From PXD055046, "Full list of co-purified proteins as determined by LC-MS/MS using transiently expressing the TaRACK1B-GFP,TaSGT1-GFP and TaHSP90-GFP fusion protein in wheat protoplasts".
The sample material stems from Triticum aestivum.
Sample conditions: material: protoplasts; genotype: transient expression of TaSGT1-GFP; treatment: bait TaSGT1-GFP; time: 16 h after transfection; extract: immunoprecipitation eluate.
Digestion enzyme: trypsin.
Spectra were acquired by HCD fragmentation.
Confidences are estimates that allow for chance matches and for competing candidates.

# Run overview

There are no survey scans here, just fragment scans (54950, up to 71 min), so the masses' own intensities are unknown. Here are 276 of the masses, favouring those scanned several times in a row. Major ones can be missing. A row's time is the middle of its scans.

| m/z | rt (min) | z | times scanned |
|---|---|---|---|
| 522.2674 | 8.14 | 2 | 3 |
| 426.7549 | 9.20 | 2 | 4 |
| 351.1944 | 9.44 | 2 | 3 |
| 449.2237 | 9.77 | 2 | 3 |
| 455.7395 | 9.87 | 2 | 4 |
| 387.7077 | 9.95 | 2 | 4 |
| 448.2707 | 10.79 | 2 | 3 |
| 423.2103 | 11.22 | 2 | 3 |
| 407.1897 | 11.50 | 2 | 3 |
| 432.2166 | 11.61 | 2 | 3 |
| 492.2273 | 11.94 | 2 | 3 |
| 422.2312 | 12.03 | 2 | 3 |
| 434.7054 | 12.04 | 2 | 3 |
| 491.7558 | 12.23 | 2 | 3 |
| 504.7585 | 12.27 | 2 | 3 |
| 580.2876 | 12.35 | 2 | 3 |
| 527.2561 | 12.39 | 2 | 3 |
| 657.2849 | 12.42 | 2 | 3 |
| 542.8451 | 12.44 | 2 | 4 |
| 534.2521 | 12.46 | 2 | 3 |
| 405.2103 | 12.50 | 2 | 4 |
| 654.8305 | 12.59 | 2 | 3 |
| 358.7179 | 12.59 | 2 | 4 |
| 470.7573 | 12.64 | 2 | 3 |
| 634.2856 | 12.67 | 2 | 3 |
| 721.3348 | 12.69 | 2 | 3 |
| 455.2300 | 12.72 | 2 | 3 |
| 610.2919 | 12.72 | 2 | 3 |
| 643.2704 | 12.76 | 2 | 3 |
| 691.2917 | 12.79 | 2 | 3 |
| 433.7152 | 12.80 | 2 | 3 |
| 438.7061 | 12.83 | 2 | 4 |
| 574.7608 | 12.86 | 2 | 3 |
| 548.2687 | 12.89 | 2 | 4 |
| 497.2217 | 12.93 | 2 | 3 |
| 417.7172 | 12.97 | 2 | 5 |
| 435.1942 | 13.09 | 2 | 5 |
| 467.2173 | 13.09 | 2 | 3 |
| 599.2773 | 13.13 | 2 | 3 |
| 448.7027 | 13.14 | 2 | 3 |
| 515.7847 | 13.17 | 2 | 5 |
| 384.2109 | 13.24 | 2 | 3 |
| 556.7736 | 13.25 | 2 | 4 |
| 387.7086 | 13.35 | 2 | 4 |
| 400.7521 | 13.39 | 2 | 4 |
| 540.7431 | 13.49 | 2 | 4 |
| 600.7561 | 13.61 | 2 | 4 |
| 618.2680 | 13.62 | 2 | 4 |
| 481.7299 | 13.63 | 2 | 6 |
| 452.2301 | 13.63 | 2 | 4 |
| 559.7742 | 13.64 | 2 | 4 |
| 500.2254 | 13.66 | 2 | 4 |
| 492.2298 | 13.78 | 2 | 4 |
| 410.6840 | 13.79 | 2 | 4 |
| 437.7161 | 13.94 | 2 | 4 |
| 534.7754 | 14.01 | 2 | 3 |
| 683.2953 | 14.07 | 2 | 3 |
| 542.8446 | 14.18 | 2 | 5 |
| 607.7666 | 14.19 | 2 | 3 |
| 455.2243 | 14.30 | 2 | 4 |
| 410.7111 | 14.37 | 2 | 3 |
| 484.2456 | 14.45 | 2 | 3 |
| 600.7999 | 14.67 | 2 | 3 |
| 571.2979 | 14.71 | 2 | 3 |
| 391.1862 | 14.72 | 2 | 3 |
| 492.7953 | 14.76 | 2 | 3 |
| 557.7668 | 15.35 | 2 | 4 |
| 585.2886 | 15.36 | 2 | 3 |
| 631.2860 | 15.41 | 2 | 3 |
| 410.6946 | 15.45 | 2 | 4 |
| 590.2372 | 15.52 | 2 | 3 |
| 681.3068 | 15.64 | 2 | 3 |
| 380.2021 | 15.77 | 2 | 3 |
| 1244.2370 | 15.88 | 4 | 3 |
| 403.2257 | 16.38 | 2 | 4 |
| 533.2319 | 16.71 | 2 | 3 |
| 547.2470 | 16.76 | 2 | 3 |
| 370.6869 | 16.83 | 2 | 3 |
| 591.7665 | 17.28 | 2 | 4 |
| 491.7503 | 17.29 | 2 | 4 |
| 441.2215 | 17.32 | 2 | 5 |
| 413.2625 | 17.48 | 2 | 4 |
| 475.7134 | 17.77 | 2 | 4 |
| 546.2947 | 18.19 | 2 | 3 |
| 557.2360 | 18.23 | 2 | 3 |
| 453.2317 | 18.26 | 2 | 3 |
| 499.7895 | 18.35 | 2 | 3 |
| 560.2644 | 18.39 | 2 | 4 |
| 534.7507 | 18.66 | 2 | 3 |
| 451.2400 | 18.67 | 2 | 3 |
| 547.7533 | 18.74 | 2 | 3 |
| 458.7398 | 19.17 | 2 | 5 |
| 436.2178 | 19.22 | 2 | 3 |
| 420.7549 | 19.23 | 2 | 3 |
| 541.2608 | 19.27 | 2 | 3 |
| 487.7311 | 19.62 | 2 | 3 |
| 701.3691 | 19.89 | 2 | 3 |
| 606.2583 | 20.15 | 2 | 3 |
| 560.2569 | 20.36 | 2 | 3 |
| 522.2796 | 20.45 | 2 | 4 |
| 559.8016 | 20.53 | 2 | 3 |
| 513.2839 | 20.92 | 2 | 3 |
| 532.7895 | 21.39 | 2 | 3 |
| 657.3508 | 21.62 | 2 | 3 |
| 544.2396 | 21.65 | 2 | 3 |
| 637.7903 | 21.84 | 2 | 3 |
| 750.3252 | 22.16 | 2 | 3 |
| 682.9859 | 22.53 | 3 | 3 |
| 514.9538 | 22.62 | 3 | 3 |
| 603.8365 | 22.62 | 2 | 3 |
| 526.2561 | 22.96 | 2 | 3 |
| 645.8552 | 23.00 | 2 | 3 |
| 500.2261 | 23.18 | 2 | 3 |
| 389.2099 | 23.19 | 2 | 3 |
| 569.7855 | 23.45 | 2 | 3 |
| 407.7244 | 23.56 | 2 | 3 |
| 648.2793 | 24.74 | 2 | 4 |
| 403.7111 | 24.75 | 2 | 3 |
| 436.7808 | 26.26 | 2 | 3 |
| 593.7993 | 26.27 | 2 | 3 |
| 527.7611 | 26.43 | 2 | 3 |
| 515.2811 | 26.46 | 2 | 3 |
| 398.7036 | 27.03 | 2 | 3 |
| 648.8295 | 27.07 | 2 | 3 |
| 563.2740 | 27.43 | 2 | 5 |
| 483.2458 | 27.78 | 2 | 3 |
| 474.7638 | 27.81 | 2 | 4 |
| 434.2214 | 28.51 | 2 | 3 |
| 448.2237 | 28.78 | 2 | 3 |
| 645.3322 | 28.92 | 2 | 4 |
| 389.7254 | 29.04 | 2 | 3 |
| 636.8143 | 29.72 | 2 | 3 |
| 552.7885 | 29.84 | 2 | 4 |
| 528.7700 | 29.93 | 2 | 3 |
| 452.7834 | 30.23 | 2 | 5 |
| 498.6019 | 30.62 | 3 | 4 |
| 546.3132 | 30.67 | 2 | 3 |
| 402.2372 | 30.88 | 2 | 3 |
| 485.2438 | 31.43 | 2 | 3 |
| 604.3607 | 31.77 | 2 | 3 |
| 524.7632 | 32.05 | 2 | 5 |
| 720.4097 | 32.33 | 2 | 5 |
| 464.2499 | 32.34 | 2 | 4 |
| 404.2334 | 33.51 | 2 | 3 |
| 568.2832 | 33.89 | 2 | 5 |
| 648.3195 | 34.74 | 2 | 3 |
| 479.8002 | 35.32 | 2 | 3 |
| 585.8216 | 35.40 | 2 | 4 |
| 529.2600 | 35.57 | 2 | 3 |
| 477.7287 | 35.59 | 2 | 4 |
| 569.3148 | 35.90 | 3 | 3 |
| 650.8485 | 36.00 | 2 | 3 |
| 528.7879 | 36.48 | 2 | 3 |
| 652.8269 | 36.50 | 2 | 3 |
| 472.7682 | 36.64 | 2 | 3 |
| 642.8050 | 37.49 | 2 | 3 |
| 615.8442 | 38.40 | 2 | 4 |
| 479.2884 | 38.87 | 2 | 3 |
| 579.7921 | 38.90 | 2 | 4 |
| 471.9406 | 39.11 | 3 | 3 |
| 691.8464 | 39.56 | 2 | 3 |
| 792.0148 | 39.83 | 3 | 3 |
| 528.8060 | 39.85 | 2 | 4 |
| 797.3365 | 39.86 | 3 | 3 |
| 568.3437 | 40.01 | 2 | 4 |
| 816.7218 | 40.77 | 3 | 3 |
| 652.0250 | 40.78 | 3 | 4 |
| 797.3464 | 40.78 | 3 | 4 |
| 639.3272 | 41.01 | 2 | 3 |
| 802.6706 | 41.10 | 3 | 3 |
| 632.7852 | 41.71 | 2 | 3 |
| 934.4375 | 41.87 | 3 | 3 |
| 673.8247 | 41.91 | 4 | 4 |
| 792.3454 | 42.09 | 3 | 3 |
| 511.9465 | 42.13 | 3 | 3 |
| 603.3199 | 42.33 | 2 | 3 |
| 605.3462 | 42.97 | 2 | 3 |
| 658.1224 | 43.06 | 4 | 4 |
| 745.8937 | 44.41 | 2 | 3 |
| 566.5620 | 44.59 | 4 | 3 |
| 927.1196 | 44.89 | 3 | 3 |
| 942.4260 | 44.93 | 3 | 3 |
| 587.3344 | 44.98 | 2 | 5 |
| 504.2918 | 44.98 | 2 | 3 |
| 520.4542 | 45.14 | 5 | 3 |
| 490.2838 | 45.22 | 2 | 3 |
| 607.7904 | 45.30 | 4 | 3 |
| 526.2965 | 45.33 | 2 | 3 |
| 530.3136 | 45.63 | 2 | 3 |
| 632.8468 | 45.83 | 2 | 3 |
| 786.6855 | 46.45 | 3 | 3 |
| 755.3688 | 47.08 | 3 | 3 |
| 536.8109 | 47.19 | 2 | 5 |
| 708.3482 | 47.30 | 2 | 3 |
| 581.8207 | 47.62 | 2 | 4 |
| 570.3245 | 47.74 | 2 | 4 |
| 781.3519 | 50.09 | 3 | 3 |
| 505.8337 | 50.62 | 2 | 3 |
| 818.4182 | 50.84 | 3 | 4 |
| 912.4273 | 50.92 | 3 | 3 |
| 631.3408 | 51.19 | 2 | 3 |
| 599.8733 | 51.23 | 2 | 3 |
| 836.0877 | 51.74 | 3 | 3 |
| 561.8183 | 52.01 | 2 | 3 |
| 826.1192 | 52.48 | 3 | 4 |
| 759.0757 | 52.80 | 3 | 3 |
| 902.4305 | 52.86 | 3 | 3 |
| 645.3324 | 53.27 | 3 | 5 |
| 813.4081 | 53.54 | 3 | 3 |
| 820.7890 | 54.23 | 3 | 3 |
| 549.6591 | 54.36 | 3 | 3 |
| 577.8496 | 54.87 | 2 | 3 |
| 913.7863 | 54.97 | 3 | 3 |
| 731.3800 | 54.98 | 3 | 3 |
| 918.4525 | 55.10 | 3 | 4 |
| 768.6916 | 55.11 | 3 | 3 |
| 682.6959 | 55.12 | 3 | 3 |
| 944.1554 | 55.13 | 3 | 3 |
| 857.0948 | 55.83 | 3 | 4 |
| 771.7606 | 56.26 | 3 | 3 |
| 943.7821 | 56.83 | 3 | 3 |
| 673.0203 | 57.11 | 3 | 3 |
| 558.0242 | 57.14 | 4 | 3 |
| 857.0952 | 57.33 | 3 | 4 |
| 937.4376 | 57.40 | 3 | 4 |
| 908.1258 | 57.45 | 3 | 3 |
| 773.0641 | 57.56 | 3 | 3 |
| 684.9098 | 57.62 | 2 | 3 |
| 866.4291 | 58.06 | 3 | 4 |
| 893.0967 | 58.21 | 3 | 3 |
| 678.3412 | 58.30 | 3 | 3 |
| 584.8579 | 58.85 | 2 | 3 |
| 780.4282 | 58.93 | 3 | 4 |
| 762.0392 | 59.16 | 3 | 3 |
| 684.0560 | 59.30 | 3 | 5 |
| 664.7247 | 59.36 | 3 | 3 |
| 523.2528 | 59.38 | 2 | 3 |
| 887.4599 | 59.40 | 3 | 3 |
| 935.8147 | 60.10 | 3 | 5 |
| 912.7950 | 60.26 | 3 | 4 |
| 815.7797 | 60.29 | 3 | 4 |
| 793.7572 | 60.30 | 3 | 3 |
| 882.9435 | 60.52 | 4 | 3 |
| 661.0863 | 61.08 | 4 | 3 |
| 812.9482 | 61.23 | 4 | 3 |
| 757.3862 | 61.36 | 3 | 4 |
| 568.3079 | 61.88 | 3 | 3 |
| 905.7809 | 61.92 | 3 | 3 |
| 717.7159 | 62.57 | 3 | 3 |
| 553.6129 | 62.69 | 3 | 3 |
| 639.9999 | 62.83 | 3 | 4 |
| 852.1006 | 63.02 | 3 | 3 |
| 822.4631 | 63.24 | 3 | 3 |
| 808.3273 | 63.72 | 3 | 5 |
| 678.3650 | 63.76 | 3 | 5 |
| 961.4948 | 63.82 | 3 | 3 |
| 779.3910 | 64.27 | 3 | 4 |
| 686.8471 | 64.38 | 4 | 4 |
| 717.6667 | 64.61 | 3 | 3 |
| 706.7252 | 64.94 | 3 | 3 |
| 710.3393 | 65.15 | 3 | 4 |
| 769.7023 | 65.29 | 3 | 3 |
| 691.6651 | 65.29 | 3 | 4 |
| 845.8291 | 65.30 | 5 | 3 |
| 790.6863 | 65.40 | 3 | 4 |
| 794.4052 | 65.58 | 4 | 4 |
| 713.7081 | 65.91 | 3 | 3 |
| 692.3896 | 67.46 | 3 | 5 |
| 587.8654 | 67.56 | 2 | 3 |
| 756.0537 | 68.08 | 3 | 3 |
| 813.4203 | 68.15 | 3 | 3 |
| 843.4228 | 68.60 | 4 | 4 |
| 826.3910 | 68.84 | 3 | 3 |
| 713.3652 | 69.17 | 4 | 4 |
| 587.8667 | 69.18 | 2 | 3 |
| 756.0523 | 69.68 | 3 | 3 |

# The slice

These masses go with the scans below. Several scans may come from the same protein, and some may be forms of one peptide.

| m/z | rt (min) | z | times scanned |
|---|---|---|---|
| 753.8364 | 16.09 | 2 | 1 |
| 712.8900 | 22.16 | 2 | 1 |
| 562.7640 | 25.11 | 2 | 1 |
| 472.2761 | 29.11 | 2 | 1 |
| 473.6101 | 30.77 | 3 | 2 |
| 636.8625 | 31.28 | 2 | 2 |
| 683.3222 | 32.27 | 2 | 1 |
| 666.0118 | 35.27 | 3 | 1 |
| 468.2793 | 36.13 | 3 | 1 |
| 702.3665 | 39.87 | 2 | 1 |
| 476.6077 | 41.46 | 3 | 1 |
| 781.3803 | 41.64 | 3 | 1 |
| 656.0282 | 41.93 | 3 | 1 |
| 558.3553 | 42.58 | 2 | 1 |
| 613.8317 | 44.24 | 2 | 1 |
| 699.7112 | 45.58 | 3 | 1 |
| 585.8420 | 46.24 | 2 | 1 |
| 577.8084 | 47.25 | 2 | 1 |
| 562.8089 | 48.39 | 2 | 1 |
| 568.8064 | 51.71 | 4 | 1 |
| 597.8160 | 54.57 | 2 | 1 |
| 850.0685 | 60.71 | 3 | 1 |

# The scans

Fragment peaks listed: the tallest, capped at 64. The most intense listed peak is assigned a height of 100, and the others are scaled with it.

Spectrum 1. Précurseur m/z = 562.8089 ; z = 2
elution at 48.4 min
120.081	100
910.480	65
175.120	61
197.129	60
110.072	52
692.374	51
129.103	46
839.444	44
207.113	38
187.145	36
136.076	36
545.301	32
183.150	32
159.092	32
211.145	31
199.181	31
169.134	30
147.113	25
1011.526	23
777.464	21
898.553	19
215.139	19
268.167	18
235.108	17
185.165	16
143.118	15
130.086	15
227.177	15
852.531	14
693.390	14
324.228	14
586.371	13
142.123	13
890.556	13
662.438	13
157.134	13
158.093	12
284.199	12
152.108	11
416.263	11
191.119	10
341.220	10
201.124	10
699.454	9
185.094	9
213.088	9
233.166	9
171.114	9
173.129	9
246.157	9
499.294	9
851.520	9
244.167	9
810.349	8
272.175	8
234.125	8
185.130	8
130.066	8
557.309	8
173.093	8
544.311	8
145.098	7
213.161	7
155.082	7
Best candidate: LTAFFEQLR, 0.99
Protein: Valine--tRNA ligase, mitochondrial (CFC21_040326, A0A9R1FFZ8)
Matched peaks: imm. F 120.081, y1-NH3 158.093, y1 175.120, a2 187.145, b2-H2O 197.129, b2 215.139, b3-H2O 268.167, y3 416.263, y4 545.301, y5 692.374, y6 839.444, y7 910.480, y8 1011.526

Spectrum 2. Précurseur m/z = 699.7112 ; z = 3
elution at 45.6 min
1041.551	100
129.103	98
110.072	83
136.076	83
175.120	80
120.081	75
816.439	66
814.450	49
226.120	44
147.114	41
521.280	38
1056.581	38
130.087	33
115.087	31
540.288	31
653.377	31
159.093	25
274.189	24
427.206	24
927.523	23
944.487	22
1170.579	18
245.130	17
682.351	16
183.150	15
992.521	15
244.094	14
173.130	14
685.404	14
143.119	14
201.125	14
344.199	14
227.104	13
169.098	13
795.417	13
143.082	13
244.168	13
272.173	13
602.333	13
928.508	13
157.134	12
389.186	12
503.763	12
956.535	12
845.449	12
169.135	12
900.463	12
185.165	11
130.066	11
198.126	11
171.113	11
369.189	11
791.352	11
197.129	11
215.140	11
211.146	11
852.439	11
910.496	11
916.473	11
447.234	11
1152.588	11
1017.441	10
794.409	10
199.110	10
Best candidate: KPFVVNELEPQYLLHDR, 0.99
Protein: Inositol hexakisphosphate and diphosphoinositol-pentakisphosphate kinase (CFC21_056253, A0A9R1GJ65)
Matched peaks: imm. H 110.072, imm. F 120.081, imm. Y 136.076, y1 175.120, internal-PQ-CO 198.126, internal-EP-CO 199.110, internal-PQ 226.120, internal-EP 227.104, internal-NE 244.094, internal-PF 245.130, internal-PFV 344.199, internal-PQY 389.186, y3 427.206, y8^2 521.280, y4 540.288, y5 653.377, b6 685.404, b7 814.450, y6 816.439, b8-NH3 910.496, b8 927.523, y7 944.487, y8 1041.551, b9 1056.581, y9-H2O 1152.588, y9 1170.579

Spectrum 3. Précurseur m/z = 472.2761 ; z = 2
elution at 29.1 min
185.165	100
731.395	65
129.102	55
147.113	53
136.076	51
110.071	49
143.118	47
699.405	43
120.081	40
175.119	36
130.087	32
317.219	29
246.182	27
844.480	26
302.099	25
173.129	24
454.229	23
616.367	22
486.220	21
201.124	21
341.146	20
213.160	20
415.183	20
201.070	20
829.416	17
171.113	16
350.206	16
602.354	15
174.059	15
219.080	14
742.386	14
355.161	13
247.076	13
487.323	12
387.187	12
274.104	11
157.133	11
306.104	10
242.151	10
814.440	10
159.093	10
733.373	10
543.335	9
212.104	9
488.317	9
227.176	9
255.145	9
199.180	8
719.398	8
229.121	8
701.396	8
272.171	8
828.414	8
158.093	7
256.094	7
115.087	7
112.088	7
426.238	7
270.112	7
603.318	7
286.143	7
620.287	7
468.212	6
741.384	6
Best candidate: VLDEGIAVK, 0.99
Protein: Uncharacterized protein (LOC123068742, A0A077RSQ1)
Matched peaks: y1-H2O 129.102, y1-NH3 130.087, y1 147.113, a2 185.165, b2 213.160, internal-GIA 242.151, y2 246.182, internal-DEG 302.099, y3 317.219, internal-LDEG 415.183, y5 487.323, y6 616.367, y7 731.395, y8 844.480

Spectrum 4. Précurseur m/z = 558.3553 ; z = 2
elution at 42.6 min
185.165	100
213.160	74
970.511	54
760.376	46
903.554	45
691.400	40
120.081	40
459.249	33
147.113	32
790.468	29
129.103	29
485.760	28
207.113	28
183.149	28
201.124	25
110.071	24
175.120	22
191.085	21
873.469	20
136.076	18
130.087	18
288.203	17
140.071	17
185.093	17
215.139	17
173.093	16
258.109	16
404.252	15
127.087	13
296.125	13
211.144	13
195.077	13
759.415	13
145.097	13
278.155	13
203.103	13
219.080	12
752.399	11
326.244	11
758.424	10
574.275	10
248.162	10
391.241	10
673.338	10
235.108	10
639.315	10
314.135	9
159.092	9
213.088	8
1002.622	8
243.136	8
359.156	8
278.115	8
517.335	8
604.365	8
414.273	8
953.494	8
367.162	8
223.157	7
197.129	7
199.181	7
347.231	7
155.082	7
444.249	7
Best candidate: LVLVSSIGVTK, 0.70; alternatively IVLVSSIGVTK, 0.30
Protein: NAD(P)-binding domain-containing protein (CFC21_086706, A0A9R1IFK8)
Matched peaks for the first candidate: y1-H2O 129.103, y1-NH3 130.087, y1 147.113, a2 185.165, b2 213.160, y2 248.162, b3 326.244, y3 347.231, y4 404.252, y5 517.335, y6 604.365, y7 691.400, y8 790.468, y9 903.554, y10 1002.622

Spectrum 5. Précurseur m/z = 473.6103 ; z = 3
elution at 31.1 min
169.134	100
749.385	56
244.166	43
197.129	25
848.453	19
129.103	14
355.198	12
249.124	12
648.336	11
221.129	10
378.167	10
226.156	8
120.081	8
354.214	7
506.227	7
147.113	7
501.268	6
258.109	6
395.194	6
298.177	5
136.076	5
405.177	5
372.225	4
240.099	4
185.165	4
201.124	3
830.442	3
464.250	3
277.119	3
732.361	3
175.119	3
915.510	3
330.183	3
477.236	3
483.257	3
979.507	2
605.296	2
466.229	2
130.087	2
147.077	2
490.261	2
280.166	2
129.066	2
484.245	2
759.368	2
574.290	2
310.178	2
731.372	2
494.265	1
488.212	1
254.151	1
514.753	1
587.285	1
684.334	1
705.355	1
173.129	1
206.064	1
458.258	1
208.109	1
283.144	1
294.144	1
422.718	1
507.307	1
Best candidate: LVVKPDM[Oxidation]LFGKR, 0.50
Matched peaks: imm. F 120.081, y1 175.119, a2 185.165, y8-CH4SO^2 458.258, y8^2 490.261, y4 507.307, y8-CH4SO 915.510, y8 979.507

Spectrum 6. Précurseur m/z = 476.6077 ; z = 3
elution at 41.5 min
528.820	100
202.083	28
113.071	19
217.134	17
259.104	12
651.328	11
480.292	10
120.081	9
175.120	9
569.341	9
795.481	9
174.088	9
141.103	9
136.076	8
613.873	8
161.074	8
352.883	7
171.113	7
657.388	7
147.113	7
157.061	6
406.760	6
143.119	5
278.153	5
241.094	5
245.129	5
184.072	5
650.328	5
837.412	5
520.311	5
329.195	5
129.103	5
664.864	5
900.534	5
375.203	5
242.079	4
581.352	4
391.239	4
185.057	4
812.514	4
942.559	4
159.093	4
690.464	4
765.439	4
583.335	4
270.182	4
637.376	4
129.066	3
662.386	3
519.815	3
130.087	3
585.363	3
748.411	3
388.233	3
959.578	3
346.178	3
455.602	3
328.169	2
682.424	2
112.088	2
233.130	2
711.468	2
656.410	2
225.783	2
Best candidate: NSGIPFTIIRPGR, 0.99
Protein: NAD(P)-binding domain-containing protein (CFC21_086706, A0A9R1IFK8)
Matched peaks: imm. R-NH3 112.088, imm. F 120.081, internal-GI-CO 143.119, internal-GI 171.113, a2 174.088, y1 175.120, b2-H2O 184.072, b2-NH3 185.057, b2 202.083, internal-PF-CO 217.134, b3-H2O 241.094, b3-NH3 242.079, internal-PF 245.129, b3 259.104, internal-PFT-H2O 328.169, y3 329.195, internal-PFT 346.178, y7^2 406.760, y8^2 480.292, y9-H2O^2 519.815, y9-NH3^2 520.311, y9^2 528.820, y5-NH3 581.352, y10^2 585.363, y11^2 613.873, y12^2 657.388, y6 711.468, y7-NH3 795.481, y7 812.514, y8-NH3 942.559, y8 959.578

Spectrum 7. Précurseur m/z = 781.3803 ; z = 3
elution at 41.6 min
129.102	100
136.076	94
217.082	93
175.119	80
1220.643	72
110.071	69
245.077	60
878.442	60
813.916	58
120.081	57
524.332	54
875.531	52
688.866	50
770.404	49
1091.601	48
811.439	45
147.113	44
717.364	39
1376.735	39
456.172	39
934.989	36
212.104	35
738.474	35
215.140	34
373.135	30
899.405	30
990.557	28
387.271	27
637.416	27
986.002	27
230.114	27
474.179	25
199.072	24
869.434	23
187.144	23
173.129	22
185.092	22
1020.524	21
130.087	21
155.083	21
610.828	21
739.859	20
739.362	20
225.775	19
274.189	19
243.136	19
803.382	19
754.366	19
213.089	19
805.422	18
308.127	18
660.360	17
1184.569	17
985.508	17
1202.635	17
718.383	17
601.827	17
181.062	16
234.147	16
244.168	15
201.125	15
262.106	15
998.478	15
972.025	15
Best candidate: DEQTLESYGVETDHTIHLVR, 0.99
Protein: DSK2a (LOC123051293, A0A3B5XZQ6)
Matched peaks: imm. H 110.071, imm. Y 136.076, y1 175.119, internal-TL-CO 187.144, internal-QT-H2O 212.104, internal-TL 215.140, a2 217.082, internal-QT 230.114, internal-LE 243.136, b2 245.077, y2 274.189, internal-SYG 308.127, b3 373.135, y3 387.271, b4-H2O 456.172, b4 474.179, y4 524.332, y10-H2O^2 601.827, y10^2 610.828, y5 637.416, y11^2 660.360, y12^2 688.866, y6 738.474, y13^2 770.404, y14^2 813.916, y15-H2O^2 869.434, y7 875.531, y15^2 878.442, y16^2 934.989, y17^2 985.508, y17^2+i 986.002, y8 990.557, y9 1091.601, y10-H2O 1202.635, y10 1220.643, y12 1376.735

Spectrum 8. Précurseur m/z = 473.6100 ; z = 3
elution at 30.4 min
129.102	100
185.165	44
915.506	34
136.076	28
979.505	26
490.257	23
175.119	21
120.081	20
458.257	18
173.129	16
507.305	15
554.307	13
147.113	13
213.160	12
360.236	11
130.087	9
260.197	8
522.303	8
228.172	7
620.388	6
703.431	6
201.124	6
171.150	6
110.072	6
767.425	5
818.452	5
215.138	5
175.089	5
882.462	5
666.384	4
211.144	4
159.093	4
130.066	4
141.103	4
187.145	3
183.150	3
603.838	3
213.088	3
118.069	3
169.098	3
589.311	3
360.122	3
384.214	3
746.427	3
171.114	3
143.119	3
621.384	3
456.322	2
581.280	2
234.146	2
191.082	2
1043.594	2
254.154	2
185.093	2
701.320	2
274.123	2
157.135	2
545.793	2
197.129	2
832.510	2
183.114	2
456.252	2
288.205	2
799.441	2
Best candidate: LVVKPDM[Oxidation]LFGKR, 0.99
Matched peaks: imm. F 120.081, y1 175.119, a2 185.165, b2 213.160, y4^2 254.154, internal-PDM[Oxidation] 360.122, y3 360.236, y6^2 384.214, y8-CH4SO^2 458.257, y8^2 490.257, y4 507.305, y9-CH4SO^2 522.303, y9-NH3^2 545.793, y9^2 554.307, y10^2 603.838, y5 620.388, y6-CH4SO 703.431, y6 767.425, b7 799.441, y7-CH4SO 818.452, y8-CH4SO 915.506, y8 979.505

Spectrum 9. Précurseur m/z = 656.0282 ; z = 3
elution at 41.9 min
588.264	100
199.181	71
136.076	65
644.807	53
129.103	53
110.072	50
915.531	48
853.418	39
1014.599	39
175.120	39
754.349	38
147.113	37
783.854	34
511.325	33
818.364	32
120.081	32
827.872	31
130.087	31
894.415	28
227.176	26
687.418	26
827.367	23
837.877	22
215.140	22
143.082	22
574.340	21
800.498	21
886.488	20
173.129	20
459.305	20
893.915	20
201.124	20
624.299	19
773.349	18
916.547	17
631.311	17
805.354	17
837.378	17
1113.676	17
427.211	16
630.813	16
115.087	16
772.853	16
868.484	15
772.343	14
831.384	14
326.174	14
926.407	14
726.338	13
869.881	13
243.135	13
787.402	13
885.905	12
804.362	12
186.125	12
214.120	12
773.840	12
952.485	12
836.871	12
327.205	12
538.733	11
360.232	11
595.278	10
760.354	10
Best candidate: TQHTSAQVVVDLLDVGKR, 0.99
Protein: Uncharacterized protein (LOC123068742, A0A077RSQ1)
Matched peaks: imm. H 110.072, y1 175.120, internal-QVV 327.205, y3 360.232, b8^2 427.211, y4 459.305, y5 574.340, y6 687.418, b7 754.349, y7 800.498, b8 853.418, y8 915.531, b9 952.485, y9 1014.599, y10 1113.676

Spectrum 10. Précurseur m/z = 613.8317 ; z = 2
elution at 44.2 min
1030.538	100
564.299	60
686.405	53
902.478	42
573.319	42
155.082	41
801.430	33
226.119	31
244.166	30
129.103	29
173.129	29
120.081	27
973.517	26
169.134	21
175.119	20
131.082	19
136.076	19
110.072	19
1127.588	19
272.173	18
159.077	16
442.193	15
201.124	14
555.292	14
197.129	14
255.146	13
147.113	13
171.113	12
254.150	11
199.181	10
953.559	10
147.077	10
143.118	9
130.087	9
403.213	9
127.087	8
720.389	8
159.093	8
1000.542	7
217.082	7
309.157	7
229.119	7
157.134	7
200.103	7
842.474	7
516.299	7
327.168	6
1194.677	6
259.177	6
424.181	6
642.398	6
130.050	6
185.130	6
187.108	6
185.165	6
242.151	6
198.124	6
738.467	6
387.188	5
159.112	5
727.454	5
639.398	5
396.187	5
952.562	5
Best candidate: VPGATDLGLMPR, 0.99
Protein: Uncharacterized protein (LOC123068742, A0A077RSQ1)
Matched peaks: internal-PG-CO 127.087, internal-LG-CO 143.118, internal-PG 155.082, a2 169.134, internal-LG 171.113, y1 175.119, b2 197.129, internal-DL-CO 201.124, internal-TD 217.082, internal-PGA 226.119, internal-DL 229.119, b3 254.150, y2-NH3 255.146, y2 272.173, internal-PGAT 327.168, internal-TDLG 387.188, y3 403.213, internal-PGATD 442.193, y4 516.299, y11-H2O^2 555.292, y11^2 564.299, y5 573.319, y6 686.405, y7 801.430, y8 902.478, y9 973.517, y10 1030.538, y11 1127.588

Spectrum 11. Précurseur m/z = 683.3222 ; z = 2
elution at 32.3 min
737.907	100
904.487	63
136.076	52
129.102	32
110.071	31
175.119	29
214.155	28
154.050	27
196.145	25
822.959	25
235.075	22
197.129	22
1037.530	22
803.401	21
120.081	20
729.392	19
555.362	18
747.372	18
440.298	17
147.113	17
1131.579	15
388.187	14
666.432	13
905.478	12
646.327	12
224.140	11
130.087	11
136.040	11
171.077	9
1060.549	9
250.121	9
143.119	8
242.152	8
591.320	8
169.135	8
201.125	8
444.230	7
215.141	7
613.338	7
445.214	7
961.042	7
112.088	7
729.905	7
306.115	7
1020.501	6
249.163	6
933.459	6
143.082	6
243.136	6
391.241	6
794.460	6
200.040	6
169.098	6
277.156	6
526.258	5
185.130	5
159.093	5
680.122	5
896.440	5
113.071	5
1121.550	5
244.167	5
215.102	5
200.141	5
Best candidate: SM[Oxidation]AGVTPDAELMK, 0.85
Protein: Uncharacterized protein (LOC123068742, A0A077RSQ1)
Matched peaks: y1-H2O 129.102, y1-NH3 130.087, y1 147.113, b2-CH4SO 171.077, b2 235.075, b3 306.115, y3 391.241, y5 591.320, y7 803.401, y10 1060.549, y11 1131.579

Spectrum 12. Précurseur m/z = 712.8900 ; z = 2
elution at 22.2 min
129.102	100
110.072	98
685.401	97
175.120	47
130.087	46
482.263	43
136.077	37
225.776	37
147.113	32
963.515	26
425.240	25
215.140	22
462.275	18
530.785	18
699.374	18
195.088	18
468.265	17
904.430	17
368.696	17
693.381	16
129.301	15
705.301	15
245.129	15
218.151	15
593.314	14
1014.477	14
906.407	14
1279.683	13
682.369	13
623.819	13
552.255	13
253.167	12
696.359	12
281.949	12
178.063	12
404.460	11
Best candidate: none found

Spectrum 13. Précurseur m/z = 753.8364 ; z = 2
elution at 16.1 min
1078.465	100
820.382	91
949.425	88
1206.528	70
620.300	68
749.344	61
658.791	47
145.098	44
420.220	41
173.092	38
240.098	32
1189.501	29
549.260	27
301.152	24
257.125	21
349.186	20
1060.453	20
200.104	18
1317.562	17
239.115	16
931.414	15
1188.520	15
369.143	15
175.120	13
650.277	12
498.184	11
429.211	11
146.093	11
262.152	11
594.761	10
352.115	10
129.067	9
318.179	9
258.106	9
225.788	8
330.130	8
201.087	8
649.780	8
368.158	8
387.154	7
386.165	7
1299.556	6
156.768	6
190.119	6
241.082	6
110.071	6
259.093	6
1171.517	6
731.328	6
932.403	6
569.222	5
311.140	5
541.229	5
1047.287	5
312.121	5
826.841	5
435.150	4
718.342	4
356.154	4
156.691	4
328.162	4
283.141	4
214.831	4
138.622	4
Best candidate: TAQQEEAEAEASSR, 0.99
Protein: NAD(P)-binding domain-containing protein (CFC21_086706, A0A9R1IFK8)
Matched peaks: a2 145.098, b2 173.092, y1 175.120, internal-AQ 200.104, internal-EA 201.087, internal-EE-H2O 241.082, internal-QQ 257.125, internal-EE 259.093, y2 262.152, b3-H2O 283.141, b3 301.152, internal-EEA-H2O 312.121, internal-AQQ 328.162, internal-EEA 330.130, y3 349.186, internal-QQE-H2O 368.158, internal-QEE-H2O 369.143, internal-QQE 386.165, internal-QEE 387.154, y4 420.220, b4 429.211, b5-NH3 541.229, y5 549.260, y11-H2O^2 594.761, y6 620.300, y12-H2O^2 658.791, y7-H2O 731.328, y7 749.344, y8 820.382, y9-H2O 931.414, y9-NH3 932.403, y9 949.425, y10-H2O 1060.453, y10 1078.465, y11-H2O 1188.520, y11-NH3 1189.501, y11 1206.528, y12-NH3 1317.562

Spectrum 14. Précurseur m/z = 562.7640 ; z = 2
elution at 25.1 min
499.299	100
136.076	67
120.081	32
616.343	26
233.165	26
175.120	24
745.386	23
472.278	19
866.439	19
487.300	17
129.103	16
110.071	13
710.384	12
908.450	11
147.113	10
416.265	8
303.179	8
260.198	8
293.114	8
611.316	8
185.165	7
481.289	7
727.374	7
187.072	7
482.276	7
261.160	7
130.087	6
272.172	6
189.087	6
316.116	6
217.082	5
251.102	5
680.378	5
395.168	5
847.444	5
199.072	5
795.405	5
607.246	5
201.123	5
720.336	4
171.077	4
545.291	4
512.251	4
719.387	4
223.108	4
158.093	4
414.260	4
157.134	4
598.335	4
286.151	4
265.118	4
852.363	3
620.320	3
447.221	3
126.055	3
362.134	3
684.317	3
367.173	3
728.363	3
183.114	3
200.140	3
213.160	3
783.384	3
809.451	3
Best candidate: ESYEEALQR, 0.99
Protein: Uncharacterized protein (LOC123068742, A0A077RSQ1)
Matched peaks: imm. Y 136.076, y1-NH3 158.093, y1 175.120, a2 189.087, b2-H2O 199.072, b2 217.082, y2-NH3 286.151, y2 303.179, b3-H2O 362.134, y3 416.265, y4 487.300, y5-H2O 598.335, y5 616.343, y6-H2O 727.374, y6-NH3 728.363, y6 745.386, y7 908.450

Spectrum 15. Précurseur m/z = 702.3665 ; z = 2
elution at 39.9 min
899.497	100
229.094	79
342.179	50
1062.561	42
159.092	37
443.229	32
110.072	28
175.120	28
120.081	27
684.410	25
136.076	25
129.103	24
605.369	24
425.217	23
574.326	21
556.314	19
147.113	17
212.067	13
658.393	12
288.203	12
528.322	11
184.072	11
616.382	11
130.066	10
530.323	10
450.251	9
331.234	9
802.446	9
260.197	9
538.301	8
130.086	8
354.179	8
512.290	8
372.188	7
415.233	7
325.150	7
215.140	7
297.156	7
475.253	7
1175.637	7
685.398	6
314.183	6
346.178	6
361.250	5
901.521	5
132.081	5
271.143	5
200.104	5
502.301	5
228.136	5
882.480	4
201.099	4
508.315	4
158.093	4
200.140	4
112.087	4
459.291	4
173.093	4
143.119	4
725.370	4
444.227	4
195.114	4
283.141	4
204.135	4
Best candidate: NNIYPGEGTGLLR, 0.95
Protein: Inositol hexakisphosphate and diphosphoinositol-pentakisphosphate kinase (CFC21_056253, A0A9R1GJ65)
Matched peaks: imm. R-NH3 112.087, imm. Y 136.076, y1-NH3 158.093, y1 175.120, internal-NI-CO 200.140, a2 201.099, b2-NH3 212.067, internal-NI 228.136, b2 229.094, y2 288.203, a3 314.183, b3-NH3 325.150, b3 342.179, y9^2 450.251, y6 616.382, y8 802.446, y9-NH3 882.480, y9 899.497, y10 1062.561, y11 1175.637

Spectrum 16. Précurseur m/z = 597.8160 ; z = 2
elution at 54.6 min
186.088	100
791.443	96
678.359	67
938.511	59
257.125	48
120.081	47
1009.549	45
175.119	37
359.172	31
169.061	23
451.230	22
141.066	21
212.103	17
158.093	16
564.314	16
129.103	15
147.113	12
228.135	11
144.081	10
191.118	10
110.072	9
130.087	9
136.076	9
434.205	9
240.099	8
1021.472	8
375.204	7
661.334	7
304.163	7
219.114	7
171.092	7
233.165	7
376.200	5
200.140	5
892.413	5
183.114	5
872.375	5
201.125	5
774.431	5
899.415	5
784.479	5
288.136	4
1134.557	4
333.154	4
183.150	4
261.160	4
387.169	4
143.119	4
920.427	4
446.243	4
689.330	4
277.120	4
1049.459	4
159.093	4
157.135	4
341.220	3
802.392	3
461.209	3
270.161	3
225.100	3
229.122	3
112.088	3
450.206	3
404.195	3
Best candidate: ANAFLNIFER, 0.99
Protein: Prephenate/arogenate dehydrogenase domain-containing protein (LOC123160230, A0A3B6SQL0)
Matched peaks: imm. R-NH3 112.088, imm. F 120.081, a2 158.093, b2-NH3 169.061, y1 175.119, b2 186.088, internal-AF-CO 191.118, internal-LN-CO 200.140, internal-AF 219.114, internal-LN 228.135, internal-FL-CO 233.165, b3-NH3 240.099, b3 257.125, internal-FL 261.160, internal-FE 277.120, y2 304.163, internal-NAF 333.154, internal-LNI 341.220, internal-FLN 375.204, a4 376.200, b4-NH3 387.169, b4 404.195, y3-NH3 434.205, internal-NAFL 446.243, y3 451.230, y4 564.314, y5-NH3 661.334, y5 678.359, y6 791.443, y7 938.511, y8 1009.549

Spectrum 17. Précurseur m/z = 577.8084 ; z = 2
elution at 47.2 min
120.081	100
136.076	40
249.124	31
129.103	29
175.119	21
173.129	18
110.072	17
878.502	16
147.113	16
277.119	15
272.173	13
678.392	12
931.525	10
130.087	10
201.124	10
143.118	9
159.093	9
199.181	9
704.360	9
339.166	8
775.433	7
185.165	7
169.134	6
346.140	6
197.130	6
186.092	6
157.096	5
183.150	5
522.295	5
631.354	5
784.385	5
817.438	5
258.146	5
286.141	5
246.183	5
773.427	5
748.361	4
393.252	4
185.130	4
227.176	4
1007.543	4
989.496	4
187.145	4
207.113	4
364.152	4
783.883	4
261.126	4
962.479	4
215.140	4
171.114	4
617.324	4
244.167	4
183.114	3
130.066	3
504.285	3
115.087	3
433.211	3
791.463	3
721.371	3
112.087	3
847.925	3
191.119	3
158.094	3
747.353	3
Best candidate: FESLGVEFVK, 0.99
Matched peaks: imm. F 120.081, y1-H2O 129.103, y1-NH3 130.087, y1 147.113, y2 246.183, a2 249.124, internal-SLG 258.146, b2 277.119, internal-GVE 286.141, b3-H2O 346.140, b3 364.152, y3 393.252, internal-GVEF 433.211, y4-H2O 504.285, y4 522.295, y6 678.392, y7 791.463, y8 878.502, y9 1007.543

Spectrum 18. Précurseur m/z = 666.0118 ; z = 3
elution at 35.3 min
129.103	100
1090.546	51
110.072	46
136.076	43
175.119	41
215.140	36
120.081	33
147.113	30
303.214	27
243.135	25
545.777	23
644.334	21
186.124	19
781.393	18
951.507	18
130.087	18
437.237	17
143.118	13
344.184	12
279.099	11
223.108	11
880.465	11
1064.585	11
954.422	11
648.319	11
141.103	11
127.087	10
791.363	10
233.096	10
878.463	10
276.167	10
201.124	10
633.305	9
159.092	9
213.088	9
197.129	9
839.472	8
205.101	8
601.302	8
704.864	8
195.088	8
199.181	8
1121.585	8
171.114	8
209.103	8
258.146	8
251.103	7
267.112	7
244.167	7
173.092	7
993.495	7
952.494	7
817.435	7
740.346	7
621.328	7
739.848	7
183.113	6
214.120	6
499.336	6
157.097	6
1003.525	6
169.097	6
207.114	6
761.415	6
Best candidate: IETMLGDTAIAVHPEDKR, 0.99
Protein: Valine--tRNA ligase, mitochondrial (CFC21_040326, A0A9R1FFZ8)
Matched peaks: imm. H 110.072, y1 175.119, a2 215.140, b2 243.135, y2 303.214, b3 344.184, y5 644.334, y13^2 704.864, y14^2 761.415, y6 781.393, y7 880.465, y8 951.507, y9 1064.585
Apparently also in the isolation window: KLPDGSLMEITK, 2+, precursor 666.37. Ions: y1 147.113, y5 621.328, y8 878.463, y9 993.495, y10 1090.546

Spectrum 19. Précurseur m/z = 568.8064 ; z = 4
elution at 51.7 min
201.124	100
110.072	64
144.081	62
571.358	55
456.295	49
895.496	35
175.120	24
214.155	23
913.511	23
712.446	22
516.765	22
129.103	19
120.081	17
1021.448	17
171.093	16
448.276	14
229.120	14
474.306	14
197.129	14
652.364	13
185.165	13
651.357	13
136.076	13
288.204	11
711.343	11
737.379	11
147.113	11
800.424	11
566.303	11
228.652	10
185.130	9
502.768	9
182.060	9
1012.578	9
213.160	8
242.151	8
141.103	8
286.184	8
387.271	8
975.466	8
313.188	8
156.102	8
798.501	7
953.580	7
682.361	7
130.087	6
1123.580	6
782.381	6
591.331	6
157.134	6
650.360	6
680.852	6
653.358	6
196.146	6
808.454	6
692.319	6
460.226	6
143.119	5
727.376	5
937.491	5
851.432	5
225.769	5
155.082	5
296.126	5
Best candidate: DIIDRNPDLAHVLNDPSVLR, 0.99
Protein: DSK2a (LOC123051293, A0A3B5XZQ6)
Matched peaks: imm. H 110.072, internal-LA-CO 157.134, y1 175.120, internal-LA 185.130, internal-VL-CO 185.165, a2 201.124, internal-VL 213.160, y4-H2O^2 228.652, b2 229.120, y5^2 286.184, y2 288.204, y3 387.271, y4-H2O 456.295, y4 474.306, y5 571.358, b6 727.376, y7 800.424, b15^2 851.432, y8-H2O 895.496, y8 913.511, y9 1012.578, b10 1123.580

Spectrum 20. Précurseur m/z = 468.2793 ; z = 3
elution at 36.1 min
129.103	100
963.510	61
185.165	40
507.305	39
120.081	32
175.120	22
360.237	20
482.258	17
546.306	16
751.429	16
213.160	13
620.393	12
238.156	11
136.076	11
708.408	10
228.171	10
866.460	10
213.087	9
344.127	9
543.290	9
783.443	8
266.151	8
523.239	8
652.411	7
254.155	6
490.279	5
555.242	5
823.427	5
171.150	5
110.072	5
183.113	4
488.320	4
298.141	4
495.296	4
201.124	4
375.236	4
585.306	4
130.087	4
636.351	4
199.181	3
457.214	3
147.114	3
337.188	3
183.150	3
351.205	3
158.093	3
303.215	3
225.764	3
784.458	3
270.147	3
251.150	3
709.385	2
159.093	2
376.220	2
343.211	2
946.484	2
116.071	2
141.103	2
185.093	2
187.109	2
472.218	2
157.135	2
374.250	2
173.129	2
Relative to scan 8, this peptide measures about 15.99 Da lighter. Recurring here: scan 8's b2, y1, y3, y4, y4^2 and y5. Shifted by that mass, divided by the ion's charge: that scan's b7 to 783.443, y6 to 751.429, y6^2 to 376.220, y8 to 963.510, y8^2 to 482.258.
Best candidate: LVVKPDMLFGKR, 0.99
Matched peaks: imm. F 120.081, y1-NH3 158.093, y1 175.120, internal-PD-CO 185.093, a2 185.165, internal-PD 213.087, b2 213.160, internal-VK 228.171, y4^2 254.155, y2 303.215, y3-NH3 343.211, internal-PDM 344.127, y3 360.237, y6^2 376.220, internal-PDML 457.214, y8^2 482.258, y4-NH3 490.279, y4 507.305, y9^2 546.306, y5 620.393, b6 652.411, y6 751.429, b7 783.443, y7 866.460, y8-NH3 946.484, y8 963.510
Apparently also in the isolation window: LDGYLLSR, 2+, precursor 468.76. Ions: y3 375.236, y4 488.320, y6 708.408, y7 823.427

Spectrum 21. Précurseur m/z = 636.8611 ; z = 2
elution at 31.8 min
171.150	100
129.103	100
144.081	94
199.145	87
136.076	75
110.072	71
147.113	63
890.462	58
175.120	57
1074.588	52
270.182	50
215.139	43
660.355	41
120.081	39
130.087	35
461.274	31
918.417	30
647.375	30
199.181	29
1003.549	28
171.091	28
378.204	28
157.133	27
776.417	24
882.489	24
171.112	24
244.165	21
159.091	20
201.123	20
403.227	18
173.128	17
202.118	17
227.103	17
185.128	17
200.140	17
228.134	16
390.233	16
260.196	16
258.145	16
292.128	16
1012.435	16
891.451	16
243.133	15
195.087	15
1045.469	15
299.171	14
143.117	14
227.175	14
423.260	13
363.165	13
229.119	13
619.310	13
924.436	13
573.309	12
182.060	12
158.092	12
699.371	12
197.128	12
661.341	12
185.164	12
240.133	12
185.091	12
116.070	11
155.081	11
Best candidate: VVALNESVAGSVK, 0.99
Protein: PITH domain-containing protein (LOC123069935, A0A9R1FJD9)
Matched peaks: y1-H2O 129.103, y1-NH3 130.087, y1 147.113, a2 171.150, b2 199.145, internal-VAG 228.134, internal-SVA-H2O 240.133, internal-SVA 258.145, b3 270.182, internal-ALN 299.171, y4 390.233, y5 461.274, y7 647.375, y8 776.417, y9 890.462, y10 1003.549, y11 1074.588

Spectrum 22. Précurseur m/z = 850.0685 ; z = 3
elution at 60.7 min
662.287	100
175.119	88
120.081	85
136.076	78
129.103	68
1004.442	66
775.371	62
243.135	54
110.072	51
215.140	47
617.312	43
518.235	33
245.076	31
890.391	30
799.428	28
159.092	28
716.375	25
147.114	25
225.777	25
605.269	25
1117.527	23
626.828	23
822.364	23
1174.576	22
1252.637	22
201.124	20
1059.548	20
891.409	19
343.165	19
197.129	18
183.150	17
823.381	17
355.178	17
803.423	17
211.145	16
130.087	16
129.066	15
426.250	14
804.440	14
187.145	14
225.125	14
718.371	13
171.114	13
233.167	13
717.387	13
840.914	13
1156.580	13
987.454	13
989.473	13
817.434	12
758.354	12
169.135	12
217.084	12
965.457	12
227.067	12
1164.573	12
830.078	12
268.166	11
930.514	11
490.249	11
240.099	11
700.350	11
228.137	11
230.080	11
Best candidate: VPAWYVTLEDEQLNDLGSNNDR, 0.99
Protein: Valine--tRNA ligase, mitochondrial (CFC21_040326, A0A9R1FFZ8)
Matched peaks: imm. Y 136.076, imm. W 159.092, a2 169.135, internal-LG 171.114, y1 175.119, internal-TL-CO 187.145, b2 197.129, internal-VT 201.124, internal-TL 215.140, internal-ED-CO 217.084, internal-LE-H2O 225.125, internal-ED-H2O 227.067, internal-LN 228.137, internal-ND 230.080, internal-LE 243.135, internal-ED 245.076, b3 268.166, internal-LND 343.165, internal-PAW 355.178, y4 518.235, y5 605.269, b5 617.312, y6 662.287, b6 716.375, y7-NH3 758.354, y7 775.371, b7-H2O 799.428, b7 817.434, y8 890.391, b8 930.514, y9 1004.442, b9 1059.548, y10 1117.527, b10-H2O 1156.580, b10 1174.576

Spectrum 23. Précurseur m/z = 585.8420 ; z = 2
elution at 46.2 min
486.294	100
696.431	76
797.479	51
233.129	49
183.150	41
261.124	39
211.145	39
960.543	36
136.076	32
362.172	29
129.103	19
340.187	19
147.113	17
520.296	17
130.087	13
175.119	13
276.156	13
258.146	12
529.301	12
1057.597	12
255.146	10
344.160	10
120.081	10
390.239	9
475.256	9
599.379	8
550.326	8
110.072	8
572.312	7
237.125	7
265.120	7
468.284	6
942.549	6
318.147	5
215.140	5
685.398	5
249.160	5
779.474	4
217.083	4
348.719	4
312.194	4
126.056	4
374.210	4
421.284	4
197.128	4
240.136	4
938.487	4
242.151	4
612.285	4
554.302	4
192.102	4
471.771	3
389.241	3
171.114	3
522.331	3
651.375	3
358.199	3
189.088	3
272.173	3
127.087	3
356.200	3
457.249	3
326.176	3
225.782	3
Best candidate: LPYTPLPLEK, 0.99
Protein: 4-hydroxy-tetrahydrodipicolinate synthase 1, chloroplastic (P24846)
Matched peaks: y1-H2O 129.103, y1-NH3 130.087, imm. Y 136.076, y1 147.113, a2 183.150, b2 211.145, internal-PY-CO 233.129, internal-YT-CO 237.125, y2-H2O 258.146, internal-PY 261.124, internal-YT 265.120, y2 276.156, internal-TPL 312.194, internal-PLE 340.187, internal-PYT-H2O 344.160, y6^2 348.719, b3-H2O 356.200, internal-PYT 362.172, b3 374.210, y3 389.241, y7-H2O^2 390.239, internal-PLPL 421.284, b4-H2O 457.249, y4-H2O 468.284, y8-H2O^2 471.771, b4 475.256, y4 486.294, y9-H2O^2 520.296, y9^2 529.301, internal-PLPLE 550.326, b5-H2O 554.302, b5 572.312, y5 599.379, b6 685.398, y6 696.431, y7-H2O 779.474, y7 797.479, y8 960.543, y9 1057.597

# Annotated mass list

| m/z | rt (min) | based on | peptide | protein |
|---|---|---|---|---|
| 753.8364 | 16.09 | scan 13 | TAQQEEAEAEASSR | NAD(P)-binding domain-containing protein (A0A9R1IFK8) |
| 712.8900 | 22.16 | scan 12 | unknown | - |
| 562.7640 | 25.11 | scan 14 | ESYEEALQR | Uncharacterized protein (A0A077RSQ1) |
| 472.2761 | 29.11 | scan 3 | VLDEGIAVK | Uncharacterized protein (A0A077RSQ1) |
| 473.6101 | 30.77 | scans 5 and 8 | LVVKPDM[Oxidation]LFGKR | - |
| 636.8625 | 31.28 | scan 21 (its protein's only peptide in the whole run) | VVALNESVAGSVK | PITH domain-containing protein (A0A9R1FJD9) (rests on one peptide) |
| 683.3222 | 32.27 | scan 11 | SM[Oxidation]AGVTPDAELMK | Uncharacterized protein (A0A077RSQ1) |
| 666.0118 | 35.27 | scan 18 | IETMLGDTAIAVHPEDKR | Valine--tRNA ligase, mitochondrial (A0A9R1FFZ8) |
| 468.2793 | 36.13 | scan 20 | LVVKPDMLFGKR | - |
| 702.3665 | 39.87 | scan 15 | NNIYPGEGTGLLR | Inositol hexakisphosphate and diphosphoinositol-pentakisphosphate kinase (A0A9R1GJ65) |
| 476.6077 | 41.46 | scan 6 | NSGIPFTIIRPGR | NAD(P)-binding domain-containing protein (A0A9R1IFK8) |
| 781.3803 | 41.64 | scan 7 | DEQTLESYGVETDHTIHLVR | DSK2a (A0A3B5XZQ6) |
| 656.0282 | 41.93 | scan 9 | TQHTSAQVVVDLLDVGKR | Uncharacterized protein (A0A077RSQ1) |
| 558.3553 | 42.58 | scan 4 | LVLVSSIGVTK (I or L uncertain) | NAD(P)-binding domain-containing protein (A0A9R1IFK8) |
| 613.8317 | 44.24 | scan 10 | VPGATDLGLMPR | Uncharacterized protein (A0A077RSQ1) |
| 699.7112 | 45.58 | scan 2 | KPFVVNELEPQYLLHDR | Inositol hexakisphosphate and diphosphoinositol-pentakisphosphate kinase (A0A9R1GJ65) |
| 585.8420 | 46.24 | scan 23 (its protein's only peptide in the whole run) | LPYTPLPLEK | 4-hydroxy-tetrahydrodipicolinate synthase 1, chloroplastic (P24846) (rests on one peptide) |
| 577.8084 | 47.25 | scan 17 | FESLGVEFVK | - |
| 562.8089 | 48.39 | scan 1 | LTAFFEQLR | Valine--tRNA ligase, mitochondrial (A0A9R1FFZ8) |
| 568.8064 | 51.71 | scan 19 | DIIDRNPDLAHVLNDPSVLR | DSK2a (A0A3B5XZQ6) |
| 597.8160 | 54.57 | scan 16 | ANAFLNIFER | Prephenate/arogenate dehydrogenase domain-containing protein (A0A3B6SQL0) |
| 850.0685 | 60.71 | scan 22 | VPAWYVTLEDEQLNDLGSNNDR | Valine--tRNA ligase, mitochondrial (A0A9R1FFZ8) |

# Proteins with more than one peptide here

- Scans 1, 18 and 22: 3 peptides of Valine--tRNA ligase, mitochondrial (CFC21_040326, A0A9R1FFZ8). These scans cover residues 335-352, 530-551 and 1040-1048 of its 1059 residues.
- Scans 2 and 15: 2 peptides of Inositol hexakisphosphate and diphosphoinositol-pentakisphosphate kinase (CFC21_056253, A0A9R1GJ65). These scans cover residues 45-61 and 477-489 of its 1012 residues.
- Scans 3, 9, 10, 11 and 14: 5 peptides of Uncharacterized protein (LOC123068742, A0A077RSQ1). These scans cover residues 39-47, 297-308, 463-480, 607-619 and 640-648 of its 724 residues.
- Scans 4, 6 and 13: 3 peptides of NAD(P)-binding domain-containing protein (CFC21_086706, A0A9R1IFK8). These scans cover residues 66-79, 193-203 and 230-242 of its 329 residues.
- Scans 7 and 19: 2 peptides of DSK2a (LOC123051293, A0A3B5XZQ6). These scans cover residues 72-91 and 194-213 of its 568 residues.